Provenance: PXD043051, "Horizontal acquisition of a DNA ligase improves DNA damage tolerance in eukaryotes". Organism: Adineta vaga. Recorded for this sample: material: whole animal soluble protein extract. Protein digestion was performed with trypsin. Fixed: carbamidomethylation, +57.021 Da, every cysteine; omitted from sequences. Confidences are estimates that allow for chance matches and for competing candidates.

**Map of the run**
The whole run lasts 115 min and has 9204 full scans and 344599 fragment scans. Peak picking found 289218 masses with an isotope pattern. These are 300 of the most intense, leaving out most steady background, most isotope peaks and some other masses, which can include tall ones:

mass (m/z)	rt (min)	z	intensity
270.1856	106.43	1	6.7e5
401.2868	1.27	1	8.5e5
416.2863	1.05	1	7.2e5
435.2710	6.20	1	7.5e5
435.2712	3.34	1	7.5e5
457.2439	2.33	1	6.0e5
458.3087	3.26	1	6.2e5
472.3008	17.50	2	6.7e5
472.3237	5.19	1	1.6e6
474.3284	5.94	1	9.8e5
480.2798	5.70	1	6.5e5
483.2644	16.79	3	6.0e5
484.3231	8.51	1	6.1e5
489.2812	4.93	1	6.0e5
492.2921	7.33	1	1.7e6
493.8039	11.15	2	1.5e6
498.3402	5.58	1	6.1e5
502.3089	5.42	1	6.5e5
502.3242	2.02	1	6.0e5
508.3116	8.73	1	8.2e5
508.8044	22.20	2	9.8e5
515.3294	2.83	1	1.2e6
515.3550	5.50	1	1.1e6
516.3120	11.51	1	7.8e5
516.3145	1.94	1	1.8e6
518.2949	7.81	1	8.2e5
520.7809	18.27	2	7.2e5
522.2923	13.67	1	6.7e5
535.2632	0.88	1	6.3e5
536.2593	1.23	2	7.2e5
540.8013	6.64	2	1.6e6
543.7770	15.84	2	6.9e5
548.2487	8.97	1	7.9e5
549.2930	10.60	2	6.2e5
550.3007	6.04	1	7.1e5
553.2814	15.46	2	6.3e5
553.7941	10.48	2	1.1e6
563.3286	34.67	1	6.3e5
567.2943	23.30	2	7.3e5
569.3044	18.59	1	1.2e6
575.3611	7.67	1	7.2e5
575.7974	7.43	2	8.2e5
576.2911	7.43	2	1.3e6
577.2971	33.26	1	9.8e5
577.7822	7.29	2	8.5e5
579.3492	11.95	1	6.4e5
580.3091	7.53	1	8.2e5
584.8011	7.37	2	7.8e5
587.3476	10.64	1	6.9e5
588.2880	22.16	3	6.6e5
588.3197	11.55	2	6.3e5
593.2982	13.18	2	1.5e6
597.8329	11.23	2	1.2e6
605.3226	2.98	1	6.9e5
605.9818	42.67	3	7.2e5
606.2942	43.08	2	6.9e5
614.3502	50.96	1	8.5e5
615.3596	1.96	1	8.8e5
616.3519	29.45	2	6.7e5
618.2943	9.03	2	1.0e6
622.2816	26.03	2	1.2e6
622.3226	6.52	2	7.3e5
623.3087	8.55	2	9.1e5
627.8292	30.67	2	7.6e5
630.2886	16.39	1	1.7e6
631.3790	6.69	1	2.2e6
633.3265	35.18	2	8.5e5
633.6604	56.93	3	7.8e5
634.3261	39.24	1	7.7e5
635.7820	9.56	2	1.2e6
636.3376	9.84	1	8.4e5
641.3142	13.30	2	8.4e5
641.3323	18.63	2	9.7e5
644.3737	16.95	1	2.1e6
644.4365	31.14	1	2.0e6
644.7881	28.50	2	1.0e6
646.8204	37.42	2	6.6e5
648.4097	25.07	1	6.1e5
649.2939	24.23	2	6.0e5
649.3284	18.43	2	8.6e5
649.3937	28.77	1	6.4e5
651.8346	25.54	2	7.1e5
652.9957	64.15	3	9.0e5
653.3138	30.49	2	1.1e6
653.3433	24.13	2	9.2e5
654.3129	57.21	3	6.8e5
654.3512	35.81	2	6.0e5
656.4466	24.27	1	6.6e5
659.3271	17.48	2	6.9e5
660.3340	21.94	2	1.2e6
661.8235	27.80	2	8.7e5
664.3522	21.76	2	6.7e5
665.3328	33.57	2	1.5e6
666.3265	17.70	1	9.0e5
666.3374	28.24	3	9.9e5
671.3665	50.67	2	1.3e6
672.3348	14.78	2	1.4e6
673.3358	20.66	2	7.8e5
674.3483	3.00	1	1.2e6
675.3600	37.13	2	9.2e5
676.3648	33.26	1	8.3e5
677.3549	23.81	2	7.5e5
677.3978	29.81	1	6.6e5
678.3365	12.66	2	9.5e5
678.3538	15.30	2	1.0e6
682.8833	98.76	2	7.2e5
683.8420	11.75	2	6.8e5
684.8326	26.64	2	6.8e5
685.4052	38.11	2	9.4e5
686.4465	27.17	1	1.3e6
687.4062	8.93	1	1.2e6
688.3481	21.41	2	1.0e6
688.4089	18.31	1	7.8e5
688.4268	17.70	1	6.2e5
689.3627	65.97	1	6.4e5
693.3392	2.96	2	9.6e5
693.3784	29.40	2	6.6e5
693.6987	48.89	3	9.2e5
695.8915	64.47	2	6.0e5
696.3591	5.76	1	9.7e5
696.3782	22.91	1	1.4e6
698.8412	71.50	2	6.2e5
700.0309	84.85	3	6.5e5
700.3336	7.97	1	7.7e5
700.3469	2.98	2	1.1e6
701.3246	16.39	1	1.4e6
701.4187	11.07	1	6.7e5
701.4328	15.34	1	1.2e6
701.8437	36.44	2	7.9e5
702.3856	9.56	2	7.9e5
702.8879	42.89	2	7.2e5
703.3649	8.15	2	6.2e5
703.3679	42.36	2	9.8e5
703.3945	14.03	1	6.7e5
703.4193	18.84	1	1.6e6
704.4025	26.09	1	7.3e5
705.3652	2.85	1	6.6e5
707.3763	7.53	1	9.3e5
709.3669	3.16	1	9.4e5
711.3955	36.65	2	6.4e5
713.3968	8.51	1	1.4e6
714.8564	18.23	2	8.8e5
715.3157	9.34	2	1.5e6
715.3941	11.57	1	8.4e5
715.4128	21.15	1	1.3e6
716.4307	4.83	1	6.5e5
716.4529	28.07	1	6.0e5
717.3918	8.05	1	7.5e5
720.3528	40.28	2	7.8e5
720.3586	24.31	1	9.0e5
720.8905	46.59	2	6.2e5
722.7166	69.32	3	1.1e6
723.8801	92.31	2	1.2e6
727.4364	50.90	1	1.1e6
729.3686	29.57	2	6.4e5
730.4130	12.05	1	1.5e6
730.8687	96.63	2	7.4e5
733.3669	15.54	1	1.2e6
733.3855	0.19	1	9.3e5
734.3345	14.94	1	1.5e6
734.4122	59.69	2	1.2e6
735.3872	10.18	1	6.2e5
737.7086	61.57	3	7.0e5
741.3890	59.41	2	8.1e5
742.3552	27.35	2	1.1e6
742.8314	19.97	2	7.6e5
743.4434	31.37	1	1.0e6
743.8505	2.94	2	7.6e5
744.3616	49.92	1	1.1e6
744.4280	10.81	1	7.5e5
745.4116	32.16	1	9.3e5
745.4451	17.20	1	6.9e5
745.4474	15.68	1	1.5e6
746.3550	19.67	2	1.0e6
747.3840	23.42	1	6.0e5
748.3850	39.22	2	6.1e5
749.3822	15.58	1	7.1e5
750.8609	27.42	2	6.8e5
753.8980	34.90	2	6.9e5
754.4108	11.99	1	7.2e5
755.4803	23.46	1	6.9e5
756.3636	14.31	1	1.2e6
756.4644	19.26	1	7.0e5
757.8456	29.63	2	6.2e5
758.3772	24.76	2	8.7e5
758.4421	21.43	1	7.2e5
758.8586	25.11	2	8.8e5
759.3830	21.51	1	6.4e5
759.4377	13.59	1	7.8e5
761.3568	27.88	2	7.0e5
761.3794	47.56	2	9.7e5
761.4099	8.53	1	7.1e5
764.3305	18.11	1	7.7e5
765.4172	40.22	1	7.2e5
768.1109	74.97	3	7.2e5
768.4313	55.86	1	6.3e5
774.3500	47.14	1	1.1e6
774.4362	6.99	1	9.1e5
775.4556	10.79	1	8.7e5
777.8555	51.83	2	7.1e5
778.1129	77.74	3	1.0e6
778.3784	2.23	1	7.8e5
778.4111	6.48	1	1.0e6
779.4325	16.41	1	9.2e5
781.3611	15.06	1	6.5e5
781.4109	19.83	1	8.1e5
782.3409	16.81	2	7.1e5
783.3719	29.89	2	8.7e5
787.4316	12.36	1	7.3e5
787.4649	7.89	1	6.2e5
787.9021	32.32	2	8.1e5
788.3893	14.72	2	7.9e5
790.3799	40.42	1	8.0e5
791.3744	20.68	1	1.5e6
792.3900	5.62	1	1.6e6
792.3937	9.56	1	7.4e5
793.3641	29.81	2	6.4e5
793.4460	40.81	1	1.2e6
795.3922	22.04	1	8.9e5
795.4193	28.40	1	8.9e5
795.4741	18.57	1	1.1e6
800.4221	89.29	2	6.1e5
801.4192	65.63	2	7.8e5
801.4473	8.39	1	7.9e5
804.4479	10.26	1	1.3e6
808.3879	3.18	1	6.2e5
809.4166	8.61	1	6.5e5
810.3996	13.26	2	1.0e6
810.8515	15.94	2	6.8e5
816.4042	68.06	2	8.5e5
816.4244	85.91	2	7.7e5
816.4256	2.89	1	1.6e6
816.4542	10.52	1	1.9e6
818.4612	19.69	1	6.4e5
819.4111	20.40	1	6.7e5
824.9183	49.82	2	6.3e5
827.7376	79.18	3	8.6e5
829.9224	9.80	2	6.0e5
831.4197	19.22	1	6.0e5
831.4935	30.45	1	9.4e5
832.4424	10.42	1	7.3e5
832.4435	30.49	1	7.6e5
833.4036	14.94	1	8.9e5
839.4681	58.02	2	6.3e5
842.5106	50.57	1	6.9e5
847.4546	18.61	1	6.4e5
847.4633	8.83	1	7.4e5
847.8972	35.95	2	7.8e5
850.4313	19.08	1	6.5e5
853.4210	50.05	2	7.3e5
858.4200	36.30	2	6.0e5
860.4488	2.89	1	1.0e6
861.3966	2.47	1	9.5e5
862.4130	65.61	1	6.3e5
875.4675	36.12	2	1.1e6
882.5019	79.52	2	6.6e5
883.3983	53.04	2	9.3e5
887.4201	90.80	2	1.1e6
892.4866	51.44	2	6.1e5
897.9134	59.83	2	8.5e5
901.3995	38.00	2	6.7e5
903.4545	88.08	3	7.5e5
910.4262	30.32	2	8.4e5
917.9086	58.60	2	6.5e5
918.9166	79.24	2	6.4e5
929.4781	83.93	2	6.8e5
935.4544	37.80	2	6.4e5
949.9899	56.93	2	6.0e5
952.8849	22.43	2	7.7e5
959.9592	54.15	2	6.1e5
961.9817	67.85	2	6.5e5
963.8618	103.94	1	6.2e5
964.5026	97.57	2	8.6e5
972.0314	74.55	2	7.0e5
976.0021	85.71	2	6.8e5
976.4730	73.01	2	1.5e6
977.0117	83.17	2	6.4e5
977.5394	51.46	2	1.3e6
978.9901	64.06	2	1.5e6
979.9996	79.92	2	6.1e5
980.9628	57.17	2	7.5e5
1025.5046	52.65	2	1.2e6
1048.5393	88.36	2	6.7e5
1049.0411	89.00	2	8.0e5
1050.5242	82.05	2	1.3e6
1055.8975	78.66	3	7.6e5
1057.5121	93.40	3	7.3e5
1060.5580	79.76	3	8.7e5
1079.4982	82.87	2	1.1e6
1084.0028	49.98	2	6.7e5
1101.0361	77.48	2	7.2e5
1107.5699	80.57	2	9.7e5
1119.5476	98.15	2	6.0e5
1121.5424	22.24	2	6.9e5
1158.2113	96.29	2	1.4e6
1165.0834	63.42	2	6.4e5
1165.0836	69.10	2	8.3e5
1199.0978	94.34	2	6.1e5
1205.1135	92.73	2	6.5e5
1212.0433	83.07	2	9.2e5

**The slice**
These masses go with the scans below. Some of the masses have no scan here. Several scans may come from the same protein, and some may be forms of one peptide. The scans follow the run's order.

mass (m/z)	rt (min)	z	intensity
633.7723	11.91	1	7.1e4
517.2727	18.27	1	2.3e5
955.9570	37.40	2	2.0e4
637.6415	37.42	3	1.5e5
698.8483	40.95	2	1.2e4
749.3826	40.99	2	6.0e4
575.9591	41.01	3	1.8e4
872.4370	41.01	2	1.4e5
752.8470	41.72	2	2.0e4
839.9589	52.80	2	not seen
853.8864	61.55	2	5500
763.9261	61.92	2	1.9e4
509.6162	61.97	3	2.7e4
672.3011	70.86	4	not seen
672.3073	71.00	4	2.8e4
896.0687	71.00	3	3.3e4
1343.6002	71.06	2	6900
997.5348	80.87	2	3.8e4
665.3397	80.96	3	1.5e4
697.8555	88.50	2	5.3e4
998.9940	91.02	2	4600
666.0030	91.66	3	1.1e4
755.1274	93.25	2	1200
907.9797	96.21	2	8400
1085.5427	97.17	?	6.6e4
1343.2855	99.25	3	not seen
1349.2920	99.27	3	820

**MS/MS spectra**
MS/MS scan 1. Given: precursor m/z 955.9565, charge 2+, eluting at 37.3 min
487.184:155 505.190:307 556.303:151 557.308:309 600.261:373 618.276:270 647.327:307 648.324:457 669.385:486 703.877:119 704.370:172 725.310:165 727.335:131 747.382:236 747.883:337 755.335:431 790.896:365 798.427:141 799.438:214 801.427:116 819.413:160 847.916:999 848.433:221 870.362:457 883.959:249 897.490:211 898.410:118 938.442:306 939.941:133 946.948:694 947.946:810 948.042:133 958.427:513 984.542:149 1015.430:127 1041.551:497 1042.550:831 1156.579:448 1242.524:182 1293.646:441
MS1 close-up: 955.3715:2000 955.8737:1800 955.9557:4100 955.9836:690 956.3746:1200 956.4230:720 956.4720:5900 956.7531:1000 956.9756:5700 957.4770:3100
What each peak is:
ion	m/z
b6-18	487.18
b6	505.19
y4	556.30
b7-18	600.26
b7	618.28
y11^2	647.33
y5	669.39
y12^2	703.88
a8	727.34
y13^2	747.38
y13^2 iso1	747.88
b8	755.34
y14^2	790.90
y6	798.43
y15^2	819.41
y16^2	847.92
b9	870.36
y7	897.49
p-18^2	946.95
y8	984.54
y9	1041.55
y10	1156.58
b13	1242.52
y11	1293.65
Best candidate: SEGGSSIHDGSVELMLHR
Est. probability: 99%
Close rivals: n/a

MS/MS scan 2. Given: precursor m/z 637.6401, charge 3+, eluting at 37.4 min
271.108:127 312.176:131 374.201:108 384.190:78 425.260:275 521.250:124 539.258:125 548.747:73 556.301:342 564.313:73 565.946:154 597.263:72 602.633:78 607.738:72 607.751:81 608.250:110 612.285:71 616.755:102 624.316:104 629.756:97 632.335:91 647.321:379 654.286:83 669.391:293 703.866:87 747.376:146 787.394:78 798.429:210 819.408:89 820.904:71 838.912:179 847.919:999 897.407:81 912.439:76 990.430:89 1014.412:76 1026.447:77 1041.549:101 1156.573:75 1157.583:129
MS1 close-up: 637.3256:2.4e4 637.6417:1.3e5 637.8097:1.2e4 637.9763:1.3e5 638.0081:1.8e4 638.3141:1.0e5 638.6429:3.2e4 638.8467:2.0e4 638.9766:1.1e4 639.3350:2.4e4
Same neutral mass as scan 1, in a different charge state and at about the same time. Shared peaks include scan 1's y6, y9, y10, y11^2, y12^2, y13^2, y15^2 and y16^2.
What each peak is:
ion	m/z
y2	312.18
y3	425.26
y4	556.30
y11^2	647.32
y5	669.39
y12^2	703.87
y13^2	747.38
y6	798.43
y15^2	819.41
y16-18^2	838.91
y16^2	847.92
y17^2	912.44
b11	1014.41
y9	1041.55
y10	1156.57
Best candidate: SEGGSSIHDGSVELMLHR
Est. probability: 99%
Close rivals: n/a

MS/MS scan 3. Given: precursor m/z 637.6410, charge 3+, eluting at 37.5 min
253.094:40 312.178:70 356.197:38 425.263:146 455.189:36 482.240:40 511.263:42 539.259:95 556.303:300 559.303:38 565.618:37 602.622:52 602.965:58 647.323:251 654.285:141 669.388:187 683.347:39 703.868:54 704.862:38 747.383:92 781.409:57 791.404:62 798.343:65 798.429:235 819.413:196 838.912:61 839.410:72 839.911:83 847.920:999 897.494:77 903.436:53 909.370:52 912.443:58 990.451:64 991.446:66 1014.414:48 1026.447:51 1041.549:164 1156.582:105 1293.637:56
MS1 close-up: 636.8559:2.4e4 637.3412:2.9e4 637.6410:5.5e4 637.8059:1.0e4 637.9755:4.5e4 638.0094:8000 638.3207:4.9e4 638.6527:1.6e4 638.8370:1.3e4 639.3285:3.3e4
Same precursor as scan 2 and at about the same time. Recurring here: that scan's y9, y10, y11^2, y12^2, y13^2, y15^2, y16^2 and y17^2.
What each peak is:
ion	m/z
int(HD)	253.09
y2	312.18
y3	425.26
b10-18^2	455.19
y4	556.30
y16^3	565.62
y11^2	647.32
y5	669.39
y12^2	703.87
y13^2	747.38
y6-17	781.41
y6	798.43
y15^2	819.41
y16-18^2	838.91
y16-17^2	839.41
y16-17^2 iso1	839.91
y16^2	847.92
y7	897.49
y17-18^2	903.44
b10-18	909.37
y17^2	912.44
b11	1014.41
y9	1041.55
y10	1156.58
y11	1293.64
Best candidate: SEGGSSIHDGSVELMLHR
Est. probability: 99%
Close rivals: n/a

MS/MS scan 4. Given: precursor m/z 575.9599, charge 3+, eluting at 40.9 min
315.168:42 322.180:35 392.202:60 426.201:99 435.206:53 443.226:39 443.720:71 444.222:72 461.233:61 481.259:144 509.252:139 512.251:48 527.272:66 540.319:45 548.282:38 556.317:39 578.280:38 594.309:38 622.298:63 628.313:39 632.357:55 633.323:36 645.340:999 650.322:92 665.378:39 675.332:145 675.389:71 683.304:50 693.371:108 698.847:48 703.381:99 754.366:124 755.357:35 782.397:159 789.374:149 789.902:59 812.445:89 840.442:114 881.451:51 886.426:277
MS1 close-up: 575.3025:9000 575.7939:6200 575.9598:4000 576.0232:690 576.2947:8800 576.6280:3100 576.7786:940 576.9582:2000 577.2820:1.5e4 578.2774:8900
What each peak is:
ion	m/z
y3-17	315.17
int(PNVD)	426.20
y8-17^2	435.21
y4-18	443.23
y8^2	443.72
y8^2 iso1	444.22
y4	461.23
y9^2	512.25
b5	540.32
b11^2	633.32
y11^2	650.32
y6	675.33
a6	675.39
int(PNVDEQ)	683.30
y12^2	698.85
b6	703.38
y7	789.37
y14^2	789.90
a7	812.45
b7	840.44
y8	886.43
Best candidate: FVT(-h2o)PIYHPNVDEQGK
Est. probability: 85%
Close rivals: n/a

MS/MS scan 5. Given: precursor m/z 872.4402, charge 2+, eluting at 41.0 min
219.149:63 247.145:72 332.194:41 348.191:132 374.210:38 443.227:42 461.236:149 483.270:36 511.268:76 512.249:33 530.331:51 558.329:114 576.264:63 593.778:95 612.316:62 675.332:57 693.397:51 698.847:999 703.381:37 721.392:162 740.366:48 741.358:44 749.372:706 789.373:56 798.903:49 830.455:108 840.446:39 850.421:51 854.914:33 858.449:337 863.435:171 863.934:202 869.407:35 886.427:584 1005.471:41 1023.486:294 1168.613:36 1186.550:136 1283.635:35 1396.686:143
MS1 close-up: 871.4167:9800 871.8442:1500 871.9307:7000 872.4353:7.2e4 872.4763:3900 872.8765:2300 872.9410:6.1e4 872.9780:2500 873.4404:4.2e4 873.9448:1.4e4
Against scan 4, this peptide measures about 18.01 Da heavier. The peaks in common include that scan's y4, y6, y7, y8, y9^2 and y12^2. Moved by the same mass, divided by the ion's charge: that scan's b5 to 558.33, b6 to 721.39, b7 to 858.45, y14^2 to 798.90.
What each peak is:
ion	m/z
a2	219.15
b2	247.15
y3	332.19
b3	348.19
int(PIY)	374.21
y4-18	443.23
y4	461.24
int(PIYH)	511.27
y9^2	512.25
a5	530.33
b5	558.33
y5	576.26
y10^2	593.78
y6	675.33
a6	693.40
y12^2	698.85
b6-18	703.38
b6	721.39
y13-18^2	740.37
y13^2	749.37
y7	789.37
y14^2	798.90
a7	830.46
b7-18	840.45
b7	858.45
p-18^2	863.44
p-17^2	863.93
y8-17	869.41
y8	886.43
y9-18	1005.47
y9	1023.49
b10	1168.61
y10	1186.55
b11	1283.64
y12	1396.69
Best candidate: FVTPIYHPNVDEQGK
Est. probability: 99%
Close rivals: n/a

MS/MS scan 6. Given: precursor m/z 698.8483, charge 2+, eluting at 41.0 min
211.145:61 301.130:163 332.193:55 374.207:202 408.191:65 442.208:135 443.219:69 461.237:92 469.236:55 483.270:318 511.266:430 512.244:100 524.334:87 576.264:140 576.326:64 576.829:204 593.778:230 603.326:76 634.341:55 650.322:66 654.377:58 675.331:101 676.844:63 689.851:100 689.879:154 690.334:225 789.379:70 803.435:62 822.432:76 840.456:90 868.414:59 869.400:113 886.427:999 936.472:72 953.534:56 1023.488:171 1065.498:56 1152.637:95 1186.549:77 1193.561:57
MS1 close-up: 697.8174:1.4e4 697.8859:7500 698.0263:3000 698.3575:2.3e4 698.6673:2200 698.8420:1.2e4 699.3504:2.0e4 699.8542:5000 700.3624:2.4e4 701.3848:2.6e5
Compared with scan 5, this peptide measures about 347.18 Da lighter. The peaks in common include scan 5's y5, y6, y7, y8, y9, y9^2, y10 and y10^2. Moved by the same mass: that scan's b5 to 211.15 (b2 here), b6 to 374.21 (b3 here), b7 to 511.27 (b4 here).
What each peak is:
ion	m/z
b2	211.15
int(YH)	301.13
y3	332.19
b3	374.21
y4	461.24
a4	483.27
b4	511.27
y9^2	512.24
y5	576.26
y10^2	593.78
y11^2	650.32
y6	675.33
p-17^2	690.33
y7	789.38
y8-18	868.41
y8-17	869.40
y8	886.43
y9	1023.49
b9	1065.50
y10	1186.55
b10	1193.56
Best candidate: PIYHPNVDEQGK
Est. probability: 99%
Close rivals: n/a

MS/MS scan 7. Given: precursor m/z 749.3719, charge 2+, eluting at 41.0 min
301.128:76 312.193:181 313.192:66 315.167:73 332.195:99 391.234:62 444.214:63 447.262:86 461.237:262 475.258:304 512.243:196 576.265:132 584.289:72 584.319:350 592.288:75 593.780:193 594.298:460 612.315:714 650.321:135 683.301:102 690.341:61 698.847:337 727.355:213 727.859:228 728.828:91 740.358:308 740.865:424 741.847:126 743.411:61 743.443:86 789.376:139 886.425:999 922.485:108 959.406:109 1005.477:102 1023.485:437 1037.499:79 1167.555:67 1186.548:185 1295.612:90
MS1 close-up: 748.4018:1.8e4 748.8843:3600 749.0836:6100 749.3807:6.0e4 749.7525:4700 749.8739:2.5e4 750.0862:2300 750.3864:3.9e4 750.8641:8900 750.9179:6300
Against scan 6, this peptide measures about 101.05 Da heavier. Recurring here: scan 6's y5, y7, y8, y9, y9^2, y10, y10^2 and y11^2. Moved by the same mass: that scan's b2 to 312.19 (b3 here), b3 to 475.26 (b4 here), b4 to 612.32 (b5 here).
What each peak is:
ion	m/z
int(YH)	301.13
b3	312.19
y3-17	315.17
y3	332.20
y4-17	444.21
a4	447.26
y4	461.24
b4	475.26
y9^2	512.24
y5	576.27
a5	584.32
y10^2	593.78
b5-18	594.30
b5	612.32
y11^2	650.32
int(PNVDEQ)	683.30
y12-17^2	690.34
y12^2	698.85
p-18^2	740.36
p-17^2	740.87
y7	789.38
y8	886.43
b8	922.49
y9-18	1005.48
y9	1023.49
b9	1037.50
y10	1186.55
Best candidate: TPIYHPNVDEQGK
Est. probability: 99%
Close rivals: n/a

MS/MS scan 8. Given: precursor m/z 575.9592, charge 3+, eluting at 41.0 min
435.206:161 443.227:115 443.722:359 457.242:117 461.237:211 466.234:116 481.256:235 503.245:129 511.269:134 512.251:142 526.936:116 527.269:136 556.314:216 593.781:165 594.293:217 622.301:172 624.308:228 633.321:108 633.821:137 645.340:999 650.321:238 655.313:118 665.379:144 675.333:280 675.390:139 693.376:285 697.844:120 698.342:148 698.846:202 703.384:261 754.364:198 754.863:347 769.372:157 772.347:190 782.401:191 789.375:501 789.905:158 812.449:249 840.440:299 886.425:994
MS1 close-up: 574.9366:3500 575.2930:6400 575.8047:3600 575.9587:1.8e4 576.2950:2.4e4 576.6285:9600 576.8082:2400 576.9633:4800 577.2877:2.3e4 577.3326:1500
Same precursor as scan 4 and at about the same time. Shared peaks include scan 4's y6, y7, y8, y8^2, y9^2, y11^2, y12^2 and y14^2.
What each peak is:
ion	m/z
y8-17^2	435.21
y4-18	443.23
y8^2	443.72
y4	461.24
y12^3	466.23
y9-18^2	503.25
int(PIYH)	511.27
y9^2	512.25
y14^3	526.94
y14^3 iso1	527.27
y10^2	593.78
b11^2	633.32
b11^2 iso1	633.82
y11^2	650.32
y6	675.33
a6	675.39
b12^2	697.84
b12^2 iso1	698.34
y12^2	698.85
b6	703.38
y7-17	772.35
y7	789.38
y14^2	789.91
a7	812.45
b7	840.44
y8	886.43
Best candidate: FVT(-h2o)PIYHPNVDEQGK
Est. probability: 85%
Close rivals: n/a

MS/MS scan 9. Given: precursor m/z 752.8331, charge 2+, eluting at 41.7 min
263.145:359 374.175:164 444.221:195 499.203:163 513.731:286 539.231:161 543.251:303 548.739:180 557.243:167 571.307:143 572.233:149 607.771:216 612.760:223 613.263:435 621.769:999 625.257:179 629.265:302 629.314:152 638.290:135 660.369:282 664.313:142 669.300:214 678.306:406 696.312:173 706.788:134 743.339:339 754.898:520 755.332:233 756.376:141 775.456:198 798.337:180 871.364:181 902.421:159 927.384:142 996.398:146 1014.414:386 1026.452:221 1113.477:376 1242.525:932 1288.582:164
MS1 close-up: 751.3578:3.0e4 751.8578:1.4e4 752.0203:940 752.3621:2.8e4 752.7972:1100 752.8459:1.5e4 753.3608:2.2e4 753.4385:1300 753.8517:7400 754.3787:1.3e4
Against scan 1, the neutral mass is about 406.25 Da lighter. Recurring here: scan 1's b8 and b13. Shifted by that mass: scan 1's y5 to 263.15 (y2 here).
What each peak is:
ion	m/z
y2	263.15
y3-18	374.18
b12^2	557.24
b13-18^2	612.76
b13^2	621.77
b14-18^2	669.30
b14^2	678.31
b8	755.33
b10	927.38
b11-18	996.40
b11	1014.41
b12	1113.48
b13	1242.53
y13	1288.58
Best candidate: SEGGSSIHDGSVELM
Est. probability: 99%
Close rivals: n/a

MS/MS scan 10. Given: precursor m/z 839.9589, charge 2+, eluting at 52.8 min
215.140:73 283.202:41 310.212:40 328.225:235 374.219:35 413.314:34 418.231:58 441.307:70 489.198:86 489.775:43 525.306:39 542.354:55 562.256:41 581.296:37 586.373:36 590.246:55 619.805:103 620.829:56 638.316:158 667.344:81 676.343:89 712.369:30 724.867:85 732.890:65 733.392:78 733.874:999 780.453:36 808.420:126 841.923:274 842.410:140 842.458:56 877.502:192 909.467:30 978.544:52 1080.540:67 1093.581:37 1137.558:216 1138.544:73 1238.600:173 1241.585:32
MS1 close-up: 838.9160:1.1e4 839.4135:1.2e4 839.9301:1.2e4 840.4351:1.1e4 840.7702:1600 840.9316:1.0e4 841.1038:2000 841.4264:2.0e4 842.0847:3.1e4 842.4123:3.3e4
What each peak is:
ion	m/z
b2	215.14
b3-18	310.21
b3	328.23
b4	441.31
b5	542.35
y12^2	619.81
y5	638.32
y13-18^2	667.34
y13^2	676.34
y14^2	732.89
y14^2 iso1	733.39
y10	1080.54
y11	1137.56
y12	1238.60
Best candidate: TLLLTGGATVNSTQFR
Est. probability: 60%
Close rivals: TLLTLGGATVNSTQFR (15%)
These differ by one swap of neighbours.

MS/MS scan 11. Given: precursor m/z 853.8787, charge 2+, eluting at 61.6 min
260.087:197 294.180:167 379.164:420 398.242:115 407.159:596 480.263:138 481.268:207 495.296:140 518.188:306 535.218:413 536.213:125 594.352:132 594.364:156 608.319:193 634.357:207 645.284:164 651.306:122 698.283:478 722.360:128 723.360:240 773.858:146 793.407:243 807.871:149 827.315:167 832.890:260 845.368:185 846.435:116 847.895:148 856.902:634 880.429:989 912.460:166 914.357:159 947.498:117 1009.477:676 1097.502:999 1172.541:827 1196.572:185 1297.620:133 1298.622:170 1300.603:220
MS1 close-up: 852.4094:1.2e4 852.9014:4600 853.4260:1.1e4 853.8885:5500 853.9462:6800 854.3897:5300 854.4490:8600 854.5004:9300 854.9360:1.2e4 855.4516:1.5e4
What each peak is:
ion	m/z
b3	260.09
y2	294.18
a4	379.16
b4	407.16
y3	480.26
b5-17	518.19
b5	535.22
y4	608.32
b6	698.28
y5	722.36
y6	793.41
b7	827.32
p-17^2	845.37
y7	880.43
b8	914.36
y8	1009.48
y9	1172.54
y10	1300.60
Best candidate: GSDFQYESANQWFK
Est. probability: 99%
Close rivals: n/a

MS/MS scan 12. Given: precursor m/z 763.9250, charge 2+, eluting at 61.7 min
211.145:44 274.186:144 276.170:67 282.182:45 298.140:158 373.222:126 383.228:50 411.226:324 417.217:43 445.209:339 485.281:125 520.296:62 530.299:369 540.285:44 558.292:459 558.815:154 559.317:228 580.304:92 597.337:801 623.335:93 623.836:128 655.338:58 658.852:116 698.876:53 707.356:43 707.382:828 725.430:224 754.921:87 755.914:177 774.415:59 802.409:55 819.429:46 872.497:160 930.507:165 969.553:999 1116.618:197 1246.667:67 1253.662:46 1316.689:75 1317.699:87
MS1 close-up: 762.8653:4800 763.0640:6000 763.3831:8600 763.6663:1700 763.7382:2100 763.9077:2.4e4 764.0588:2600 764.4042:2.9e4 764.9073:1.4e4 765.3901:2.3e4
What each peak is:
ion	m/z
b2	211.15
y2	274.19
int(FK)	276.17
b3	282.18
int(PAE)	298.14
int(PFK)	373.22
a4	383.23
b4	411.23
int(PAEF)	445.21
y8^2	485.28
int(FPFK)	520.30
a5	530.30
b5-18	540.29
b5	558.29
y9^2	558.82
y5-17	580.30
y5	597.34
y10^2	623.34
y10^2 iso1	623.84
b6	655.34
y11^2	658.85
y12-17^2	698.88
y12^2	707.38
y6	725.43
p-18^2	754.92
a7	774.42
b7	802.41
y7	872.50
b8	930.51
y8	969.55
y9	1116.62
b11	1253.66
y11	1316.69
y11 iso1	1317.70
Best candidate: LPAEFPFKPPEVR
Est. probability: 99%
Close rivals: n/a

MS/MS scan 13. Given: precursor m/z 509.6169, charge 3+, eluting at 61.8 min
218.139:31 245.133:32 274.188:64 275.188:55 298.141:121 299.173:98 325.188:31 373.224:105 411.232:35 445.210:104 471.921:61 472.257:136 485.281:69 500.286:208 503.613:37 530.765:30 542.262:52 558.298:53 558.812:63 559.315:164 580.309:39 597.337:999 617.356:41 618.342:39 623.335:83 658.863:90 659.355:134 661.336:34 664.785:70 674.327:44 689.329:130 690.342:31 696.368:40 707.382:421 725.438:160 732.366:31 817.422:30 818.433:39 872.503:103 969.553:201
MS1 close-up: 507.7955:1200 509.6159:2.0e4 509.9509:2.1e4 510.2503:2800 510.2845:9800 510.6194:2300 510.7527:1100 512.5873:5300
Same neutral mass as scan 12, at another charge and at about the same time. The peaks in common include that scan's y6, y7, y8, y8^2, y9^2, y10^2, y11^2 and y12^2.
What each peak is:
ion	m/z
y2	274.19
int(PAE)	298.14
y5^2	299.17
int(PFK)	373.22
b4	411.23
int(PAEF)	445.21
y12^3	471.92
y8^2	485.28
y4	500.29
p-18^3	503.61
int(PAEFP)	542.26
b5	558.30
y9^2	558.81
y5-17	580.31
y5	597.34
y10^2	623.34
y11^2	658.86
int(PAEFPF)	689.33
y12^2	707.38
y6	725.44
y7	872.50
y8	969.55
Best candidate: LPAEFPFKPPEVR
Est. probability: 99%
Close rivals: n/a

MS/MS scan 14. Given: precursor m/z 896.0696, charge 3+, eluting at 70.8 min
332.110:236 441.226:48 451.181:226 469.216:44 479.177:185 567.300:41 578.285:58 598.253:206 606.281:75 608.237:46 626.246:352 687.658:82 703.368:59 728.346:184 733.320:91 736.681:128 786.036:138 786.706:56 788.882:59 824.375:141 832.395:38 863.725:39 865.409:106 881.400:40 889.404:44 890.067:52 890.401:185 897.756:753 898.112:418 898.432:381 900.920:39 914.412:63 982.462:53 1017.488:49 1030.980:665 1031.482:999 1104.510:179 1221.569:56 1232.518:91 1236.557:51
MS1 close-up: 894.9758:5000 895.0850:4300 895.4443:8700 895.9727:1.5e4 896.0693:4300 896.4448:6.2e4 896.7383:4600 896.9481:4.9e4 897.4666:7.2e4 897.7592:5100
What each peak is:
ion	m/z
b3	332.11
a4	451.18
b4	479.18
a5	598.25
int(PYAHH)	606.28
b5-18	608.24
b5	626.25
y12^2	728.35
b12^2	733.32
y14^2	865.41
p-18^3	890.07
p-17^3	890.40
y15^2	900.92
y16^2	982.46
y8	1017.49
y17^2	1030.98
y17^2 iso1	1031.48
y18^2	1104.51
y10	1221.57
Best candidate: TDDFFPYAHHPHGFWTGYFTSR
Est. probability: 90%
Close rivals: n/a

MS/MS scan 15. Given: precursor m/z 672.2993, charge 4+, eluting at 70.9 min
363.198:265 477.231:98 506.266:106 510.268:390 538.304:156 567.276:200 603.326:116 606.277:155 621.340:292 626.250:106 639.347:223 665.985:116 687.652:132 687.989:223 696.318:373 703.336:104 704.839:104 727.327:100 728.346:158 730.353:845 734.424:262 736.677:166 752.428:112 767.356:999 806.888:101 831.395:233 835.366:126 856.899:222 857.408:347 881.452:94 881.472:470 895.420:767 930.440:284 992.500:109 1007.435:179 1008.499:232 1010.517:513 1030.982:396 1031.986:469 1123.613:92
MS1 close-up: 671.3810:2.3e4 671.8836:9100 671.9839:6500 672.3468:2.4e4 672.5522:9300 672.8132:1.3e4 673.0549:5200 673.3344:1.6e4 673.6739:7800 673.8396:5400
The same neutral mass as scan 14, at another charge and at about the same time. The peaks in common include scan 14's b5, y12^2 and y17^2.
What each peak is:
ion	m/z
y3	363.20
y4	510.27
int(PYAHH)	606.28
b5	626.25
y17^3	687.65
y17^3 iso1	687.99
int(PYAHHP)	703.34
y12^2	728.35
y6	730.35
y18^3	736.68
y7	831.40
b14^2	835.37
y14-17^2	856.90
y14-17^2 iso1	857.41
b17^2	1007.44
y17^2	1030.98
Best candidate: TDDFFPYAHHPHGFWTGYFTSR
Est. probability: 90%
Close rivals: n/a

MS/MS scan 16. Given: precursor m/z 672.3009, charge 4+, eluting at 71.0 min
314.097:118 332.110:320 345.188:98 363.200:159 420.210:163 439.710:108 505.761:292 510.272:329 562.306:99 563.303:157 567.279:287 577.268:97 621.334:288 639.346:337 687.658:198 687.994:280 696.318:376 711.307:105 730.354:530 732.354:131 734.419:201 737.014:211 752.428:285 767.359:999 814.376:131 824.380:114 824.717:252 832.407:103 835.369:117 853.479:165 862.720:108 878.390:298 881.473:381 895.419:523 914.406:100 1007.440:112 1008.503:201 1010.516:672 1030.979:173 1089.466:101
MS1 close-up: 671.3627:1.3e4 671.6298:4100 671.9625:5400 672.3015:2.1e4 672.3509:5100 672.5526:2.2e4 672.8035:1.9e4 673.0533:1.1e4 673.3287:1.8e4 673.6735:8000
Same precursor as scan 15 and at about the same time. Recurring here: that scan's b14^2, b17^2, y3, y4, y6, y17^2 and y17^3.
What each peak is:
ion	m/z
b3-18	314.10
b3	332.11
y3-18	345.19
y3	363.20
y4	510.27
y14^3	577.27
y17^3	687.66
y17^3 iso1	687.99
y6	730.35
y7-17	814.38
b14^2	835.37
b17^2	1007.44
y17^2	1030.98
Best candidate: TDDFFPYAHHPHGFWTGYFTSR
Est. probability: 90%
Close rivals: n/a

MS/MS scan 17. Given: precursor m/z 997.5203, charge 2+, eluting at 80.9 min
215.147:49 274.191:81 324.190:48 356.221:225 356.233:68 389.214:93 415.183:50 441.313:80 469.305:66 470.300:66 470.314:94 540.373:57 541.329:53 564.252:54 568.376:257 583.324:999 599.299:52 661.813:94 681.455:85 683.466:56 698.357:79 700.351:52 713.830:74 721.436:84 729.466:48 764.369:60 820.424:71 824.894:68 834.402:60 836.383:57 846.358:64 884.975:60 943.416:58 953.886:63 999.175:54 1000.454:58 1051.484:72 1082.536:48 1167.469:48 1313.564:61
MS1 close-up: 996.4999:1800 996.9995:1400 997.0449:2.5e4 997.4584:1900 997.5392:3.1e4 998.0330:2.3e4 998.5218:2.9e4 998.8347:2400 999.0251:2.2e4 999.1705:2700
What each peak is:
ion	m/z
y2	274.19
b3	356.22
y3	389.21
b4	469.31
b5	568.38
y5	583.32
b6	681.46
y6	698.36
y12^2	713.83
y9	1051.48
y11	1313.56
Best candidate: ELILVLFDESHDPPDVR
Est. probability: 99%
Close rivals: n/a

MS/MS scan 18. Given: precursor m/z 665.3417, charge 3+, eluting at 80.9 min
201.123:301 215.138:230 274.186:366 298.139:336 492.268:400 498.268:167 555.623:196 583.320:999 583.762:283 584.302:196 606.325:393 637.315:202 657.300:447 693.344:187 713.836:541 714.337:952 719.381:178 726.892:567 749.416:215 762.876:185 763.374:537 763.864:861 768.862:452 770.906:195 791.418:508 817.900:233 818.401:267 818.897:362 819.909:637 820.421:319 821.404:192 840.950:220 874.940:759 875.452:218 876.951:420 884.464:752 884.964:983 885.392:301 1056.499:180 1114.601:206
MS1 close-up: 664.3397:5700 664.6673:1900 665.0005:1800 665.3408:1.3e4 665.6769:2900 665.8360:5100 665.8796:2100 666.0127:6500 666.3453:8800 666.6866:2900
Same neutral mass as scan 17, in a different charge state and at about the same time. Shared peaks include scan 17's y2, y5 and y12^2.
What each peak is:
ion	m/z
a2	215.14
y2	274.19
y5	583.32
y10^2	583.76
y11^2	657.30
y12^2	713.84
y13^2	763.37
y14^2	819.91
Best candidate: ELILVLFDESHDPPDVR
Est. probability: 90%
Close rivals: n/a

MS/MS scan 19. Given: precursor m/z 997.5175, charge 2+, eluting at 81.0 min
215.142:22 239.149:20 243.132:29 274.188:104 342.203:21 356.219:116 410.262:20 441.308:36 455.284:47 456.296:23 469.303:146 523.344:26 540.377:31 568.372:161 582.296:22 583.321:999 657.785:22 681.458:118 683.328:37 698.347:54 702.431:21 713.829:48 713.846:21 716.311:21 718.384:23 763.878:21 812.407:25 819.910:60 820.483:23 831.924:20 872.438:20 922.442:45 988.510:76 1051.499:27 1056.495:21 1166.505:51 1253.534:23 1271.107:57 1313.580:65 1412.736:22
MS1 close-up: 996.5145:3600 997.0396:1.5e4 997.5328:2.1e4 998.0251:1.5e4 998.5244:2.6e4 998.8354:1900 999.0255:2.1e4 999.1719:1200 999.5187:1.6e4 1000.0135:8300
Same precursor as scan 17 and at about the same time. The peaks in common include scan 17's b4, b5, b6, y2, y5, y6, y11 and y12^2.
What each peak is:
ion	m/z
a2	215.14
b2	243.13
y2	274.19
b3	356.22
a4	441.31
b4	469.30
a5	540.38
b5	568.37
y5	583.32
b6	681.46
y6	698.35
y12^2	713.83
y14^2	819.91
y8	922.44
p-18^2	988.51
y10	1166.51
y11	1313.58
Best candidate: ELILVLFDESHDPPDVR
Est. probability: 99%
Close rivals: n/a

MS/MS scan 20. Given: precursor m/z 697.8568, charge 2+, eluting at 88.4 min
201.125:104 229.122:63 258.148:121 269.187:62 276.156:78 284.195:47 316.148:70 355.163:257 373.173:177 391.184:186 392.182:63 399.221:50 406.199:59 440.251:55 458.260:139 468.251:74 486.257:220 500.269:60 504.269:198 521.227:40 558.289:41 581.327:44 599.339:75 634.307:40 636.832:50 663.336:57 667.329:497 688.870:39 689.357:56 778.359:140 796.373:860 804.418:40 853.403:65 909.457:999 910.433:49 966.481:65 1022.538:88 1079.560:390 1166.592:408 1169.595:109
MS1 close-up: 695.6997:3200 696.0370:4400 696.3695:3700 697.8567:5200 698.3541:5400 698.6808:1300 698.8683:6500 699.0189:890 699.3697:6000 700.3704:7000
What each peak is: no ion series assigned
Best candidate: no reliable match

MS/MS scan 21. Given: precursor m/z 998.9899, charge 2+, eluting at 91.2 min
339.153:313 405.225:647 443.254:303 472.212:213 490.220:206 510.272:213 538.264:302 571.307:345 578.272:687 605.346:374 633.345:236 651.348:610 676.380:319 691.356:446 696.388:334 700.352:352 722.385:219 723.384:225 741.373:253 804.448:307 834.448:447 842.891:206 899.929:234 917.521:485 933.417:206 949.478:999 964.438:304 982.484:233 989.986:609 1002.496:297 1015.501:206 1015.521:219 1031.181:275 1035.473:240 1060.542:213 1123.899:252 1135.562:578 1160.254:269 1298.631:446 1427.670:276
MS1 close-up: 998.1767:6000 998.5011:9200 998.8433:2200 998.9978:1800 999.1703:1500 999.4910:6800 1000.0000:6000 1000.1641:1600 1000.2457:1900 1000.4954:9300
What each peak is:
ion	m/z
a5	510.27
b5	538.26
b6	651.35
y6	696.39
b7	722.39
b7 iso1	723.38
p-17^2	989.99
y9	1015.50
Best candidate: EHASILAQMGFDGLFFGR isolated at M+1
Est. probability: 55%
Close rivals: EHASILAQ(deam)MGFDGLFFGR (10%)
Either deamidation, or the instrument picked a heavier isotope.

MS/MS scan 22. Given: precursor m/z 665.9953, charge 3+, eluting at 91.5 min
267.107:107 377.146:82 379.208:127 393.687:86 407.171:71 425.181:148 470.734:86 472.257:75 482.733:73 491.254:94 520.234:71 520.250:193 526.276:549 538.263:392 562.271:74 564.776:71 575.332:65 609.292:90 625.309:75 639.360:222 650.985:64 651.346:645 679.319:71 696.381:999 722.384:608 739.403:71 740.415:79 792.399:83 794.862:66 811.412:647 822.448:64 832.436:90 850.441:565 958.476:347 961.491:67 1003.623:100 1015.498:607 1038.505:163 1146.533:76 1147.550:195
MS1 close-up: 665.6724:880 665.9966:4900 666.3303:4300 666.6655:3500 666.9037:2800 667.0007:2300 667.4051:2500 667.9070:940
What each peak is:
ion	m/z
b2	267.11
int(GFDG)	377.15
y3	379.21
b4-18	407.17
b4	425.18
y8-18^2	470.73
b9-17^2	482.73
b5-18	520.25
y4	526.28
b5	538.26
y10-18^2	564.78
y5	639.36
b6	651.35
b13^2	679.32
y6	696.38
b7	722.38
y7	811.41
a8	822.45
b8-18	832.44
b8	850.44
y8	958.48
y9	1015.50
b10	1038.51
y10	1146.53
Best candidate: EHASILAQMGFDGLFFGR
Est. probability: 98%
Close rivals: n/a

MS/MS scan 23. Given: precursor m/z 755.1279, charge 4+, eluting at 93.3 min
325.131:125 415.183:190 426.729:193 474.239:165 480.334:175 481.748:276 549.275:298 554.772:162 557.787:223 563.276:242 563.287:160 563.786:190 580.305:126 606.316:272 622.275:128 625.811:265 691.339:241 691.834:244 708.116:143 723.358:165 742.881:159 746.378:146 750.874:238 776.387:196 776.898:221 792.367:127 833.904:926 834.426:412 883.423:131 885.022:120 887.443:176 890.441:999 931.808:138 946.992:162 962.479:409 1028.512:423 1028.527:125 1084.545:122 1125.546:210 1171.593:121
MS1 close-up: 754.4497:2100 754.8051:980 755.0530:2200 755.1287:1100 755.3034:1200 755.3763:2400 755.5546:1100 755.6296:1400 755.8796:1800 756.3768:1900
What each peak is:
ion	m/z
b9^2	481.75
y9^2	549.28
b10-17^2	554.77
b10^2	563.28
p-17^4	750.87
y13^2	776.39
y14^2	833.90
b8	834.43
b16-18^2	883.42
y15^2	890.44
y16^2	946.99
b9	962.48
y17^2	1028.51
b10	1125.55
Best candidate: NNIQHAGVQYILDSVMHSLEENPD(-h2o)RR
Est. probability: 10%
Close rivals: NNIQHAGVQYILDSVMHSLE(-h2o)ENPDRR (10%); NNIQHAGVQYILDSVMHSLEE(-h2o)NPDRR (10%)
Positional isomers that this scan does not fully resolve.

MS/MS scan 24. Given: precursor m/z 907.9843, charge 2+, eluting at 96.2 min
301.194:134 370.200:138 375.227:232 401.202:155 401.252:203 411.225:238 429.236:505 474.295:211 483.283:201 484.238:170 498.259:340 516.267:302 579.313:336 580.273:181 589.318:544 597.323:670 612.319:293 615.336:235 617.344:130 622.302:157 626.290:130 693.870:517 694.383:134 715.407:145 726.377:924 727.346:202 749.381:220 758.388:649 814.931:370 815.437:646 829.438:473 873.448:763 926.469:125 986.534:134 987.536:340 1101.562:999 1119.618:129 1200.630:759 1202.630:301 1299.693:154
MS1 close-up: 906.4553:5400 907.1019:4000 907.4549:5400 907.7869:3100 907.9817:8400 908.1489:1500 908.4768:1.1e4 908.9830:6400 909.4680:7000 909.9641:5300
What each peak is:
ion	m/z
y3	375.23
int(SVVD)	401.20
b4-18	411.23
b4	429.24
y4	474.30
b5-18	498.26
b5	516.27
y5	589.32
b6-18	597.32
b6	615.34
y12^2	693.87
y6	726.38
y13-18^2	749.38
y13^2	758.39
y14^2	814.93
y14^2 iso1	815.44
b8	829.44
y7	873.45
y8	986.53
y9	1101.56
y10	1200.63
y11	1299.69
Best candidate: SVLESVVDLFHDVVEK
Est. probability: 50%
Close rivals: SVIESVVDLFHDVVEK (50%)
Mass alone cannot separate the I and L versions.

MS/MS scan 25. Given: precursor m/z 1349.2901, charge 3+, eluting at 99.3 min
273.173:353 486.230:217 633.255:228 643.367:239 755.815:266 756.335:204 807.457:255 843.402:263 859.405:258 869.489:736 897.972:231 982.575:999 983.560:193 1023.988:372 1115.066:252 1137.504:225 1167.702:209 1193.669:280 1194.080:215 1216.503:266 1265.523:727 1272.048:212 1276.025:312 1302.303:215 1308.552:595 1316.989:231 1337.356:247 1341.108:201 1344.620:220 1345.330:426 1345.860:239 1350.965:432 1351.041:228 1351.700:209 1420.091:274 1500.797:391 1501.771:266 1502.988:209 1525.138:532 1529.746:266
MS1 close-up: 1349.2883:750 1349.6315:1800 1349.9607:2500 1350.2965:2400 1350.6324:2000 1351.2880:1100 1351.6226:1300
What each peak is: no ion series assigned
Best candidate: unidentified

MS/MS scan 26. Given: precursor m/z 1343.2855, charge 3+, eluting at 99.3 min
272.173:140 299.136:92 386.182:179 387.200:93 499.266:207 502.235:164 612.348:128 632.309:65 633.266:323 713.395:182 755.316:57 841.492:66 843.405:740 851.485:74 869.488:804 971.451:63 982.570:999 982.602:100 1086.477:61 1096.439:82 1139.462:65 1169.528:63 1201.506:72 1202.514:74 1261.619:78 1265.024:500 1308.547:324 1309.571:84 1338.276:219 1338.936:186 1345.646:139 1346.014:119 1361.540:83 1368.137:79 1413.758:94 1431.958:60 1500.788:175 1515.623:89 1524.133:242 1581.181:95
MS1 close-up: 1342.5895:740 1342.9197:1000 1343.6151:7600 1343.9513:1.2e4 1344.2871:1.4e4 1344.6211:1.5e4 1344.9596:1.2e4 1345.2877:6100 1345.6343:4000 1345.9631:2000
What each peak is:
ion	m/z
y2	272.17
y3	387.20
y4	502.24
y5	633.27
y7	843.41
y8	971.45
y9	1086.48
y18^2	1139.46
y10	1201.51
y10 iso1	1202.51
y21^2	1265.02
y22^2	1308.55
y11	1361.54
y26-17^2	1515.62
y26^2	1524.13
Best candidate: (pyro)-QSWLLTGVLPNGYSPPGSFCFDLFCDDQPIMDDPR
Est. probability: 90%
Close rivals: n/a

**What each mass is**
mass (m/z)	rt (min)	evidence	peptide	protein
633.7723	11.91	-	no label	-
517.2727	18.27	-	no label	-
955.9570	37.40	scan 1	SEGGSSIHDGSVELMLHR	Alpha-mannosidase (A0A815FUA1)
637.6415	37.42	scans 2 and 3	SEGGSSIHDGSVELMLHR	Alpha-mannosidase (A0A815FUA1)
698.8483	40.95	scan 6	PIYHPNVDEQGK	UBC core domain-containing protein (A0A813QJ93)
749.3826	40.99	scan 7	TPIYHPNVDEQGK	UBC core domain-containing protein (A0A813QJ93)
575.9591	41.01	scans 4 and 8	FVT(-h2o)PIYHPNVDEQGK	UBC core domain-containing protein (A0A813QJ93)
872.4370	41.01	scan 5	FVTPIYHPNVDEQGK	UBC core domain-containing protein (A0A813QJ93)
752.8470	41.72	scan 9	SEGGSSIHDGSVELM	Alpha-mannosidase (A0A815FUA1)
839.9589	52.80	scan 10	TLLLTGGATVNSTQFR (uncertain)	-
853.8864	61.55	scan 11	GSDFQYESANQWFK	Alpha-mannosidase (A0A815FUA1)
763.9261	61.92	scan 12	LPAEFPFKPPEVR	UBC core domain-containing protein (A0A813QJ93)
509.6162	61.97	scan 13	LPAEFPFKPPEVR	UBC core domain-containing protein (A0A813QJ93)
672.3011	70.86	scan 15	TDDFFPYAHHPHGFWTGYFTSR	Alpha-mannosidase (A0A815FUA1)
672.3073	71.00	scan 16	TDDFFPYAHHPHGFWTGYFTSR	Alpha-mannosidase (A0A815FUA1)
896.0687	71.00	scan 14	TDDFFPYAHHPHGFWTGYFTSR	Alpha-mannosidase (A0A815FUA1)
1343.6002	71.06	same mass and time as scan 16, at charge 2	TDDFFPYAHHPHGFWTGYFTSR	Alpha-mannosidase (A0A815FUA1)
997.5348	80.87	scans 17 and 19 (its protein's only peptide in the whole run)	ELILVLFDESHDPPDVR	Translation initiation factor 3 N-terminal domain-containing protein (A0A819C0H5) (rests on one peptide)
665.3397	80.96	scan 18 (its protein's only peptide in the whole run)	ELILVLFDESHDPPDVR	Translation initiation factor 3 N-terminal domain-containing protein (A0A819C0H5) (rests on one peptide)
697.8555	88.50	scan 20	no label	-
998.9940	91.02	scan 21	EHASILAQMGFDGLFFGR isolated at M+1 (uncertain)	Alpha-mannosidase (A0A815FUA1), if the peptide is right
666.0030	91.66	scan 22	EHASILAQMGFDGLFFGR	Alpha-mannosidase (A0A815FUA1)
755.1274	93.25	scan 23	NNIQHAGVQYILDSVMHSLEENPD(-h2o)RR (only a guess)	Alpha-mannosidase (A0A815FUA1), if the peptide is right
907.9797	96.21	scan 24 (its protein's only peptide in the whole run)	SVLESVVDLFHDVVEK (I or L uncertain)	BCAS3 WD40 domain-containing protein (A0A814RFB9) (rests on one peptide)
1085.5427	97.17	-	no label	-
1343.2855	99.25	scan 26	(pyro)-QSWLLTGVLPNGYSPPGSFCFDLFCDDQPIMDDPR	Alpha-mannosidase (A0A815FUA1)
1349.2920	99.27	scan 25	no label	-

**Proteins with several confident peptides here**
- Scans 1, 2, 3, 9, 11, 14, 15, 16, 22 and 26: 6 peptides of Alpha-mannosidase (JYZ213_LOCUS33639, A0A815FUA1, Adineta steineri). These scans cover residues 307-324, 352-386, 420-433, 477-498 and 900-917 of its 1056 residues. Scans 21 and 23 may belong here too.
- Scans 4, 5, 6, 7, 8, 12 and 13: 4 peptides of UBC core domain-containing protein (BJG266_LOCUS3385, A0A813QJ93, Adineta steineri). These scans cover residues 80-107 of its 176 residues.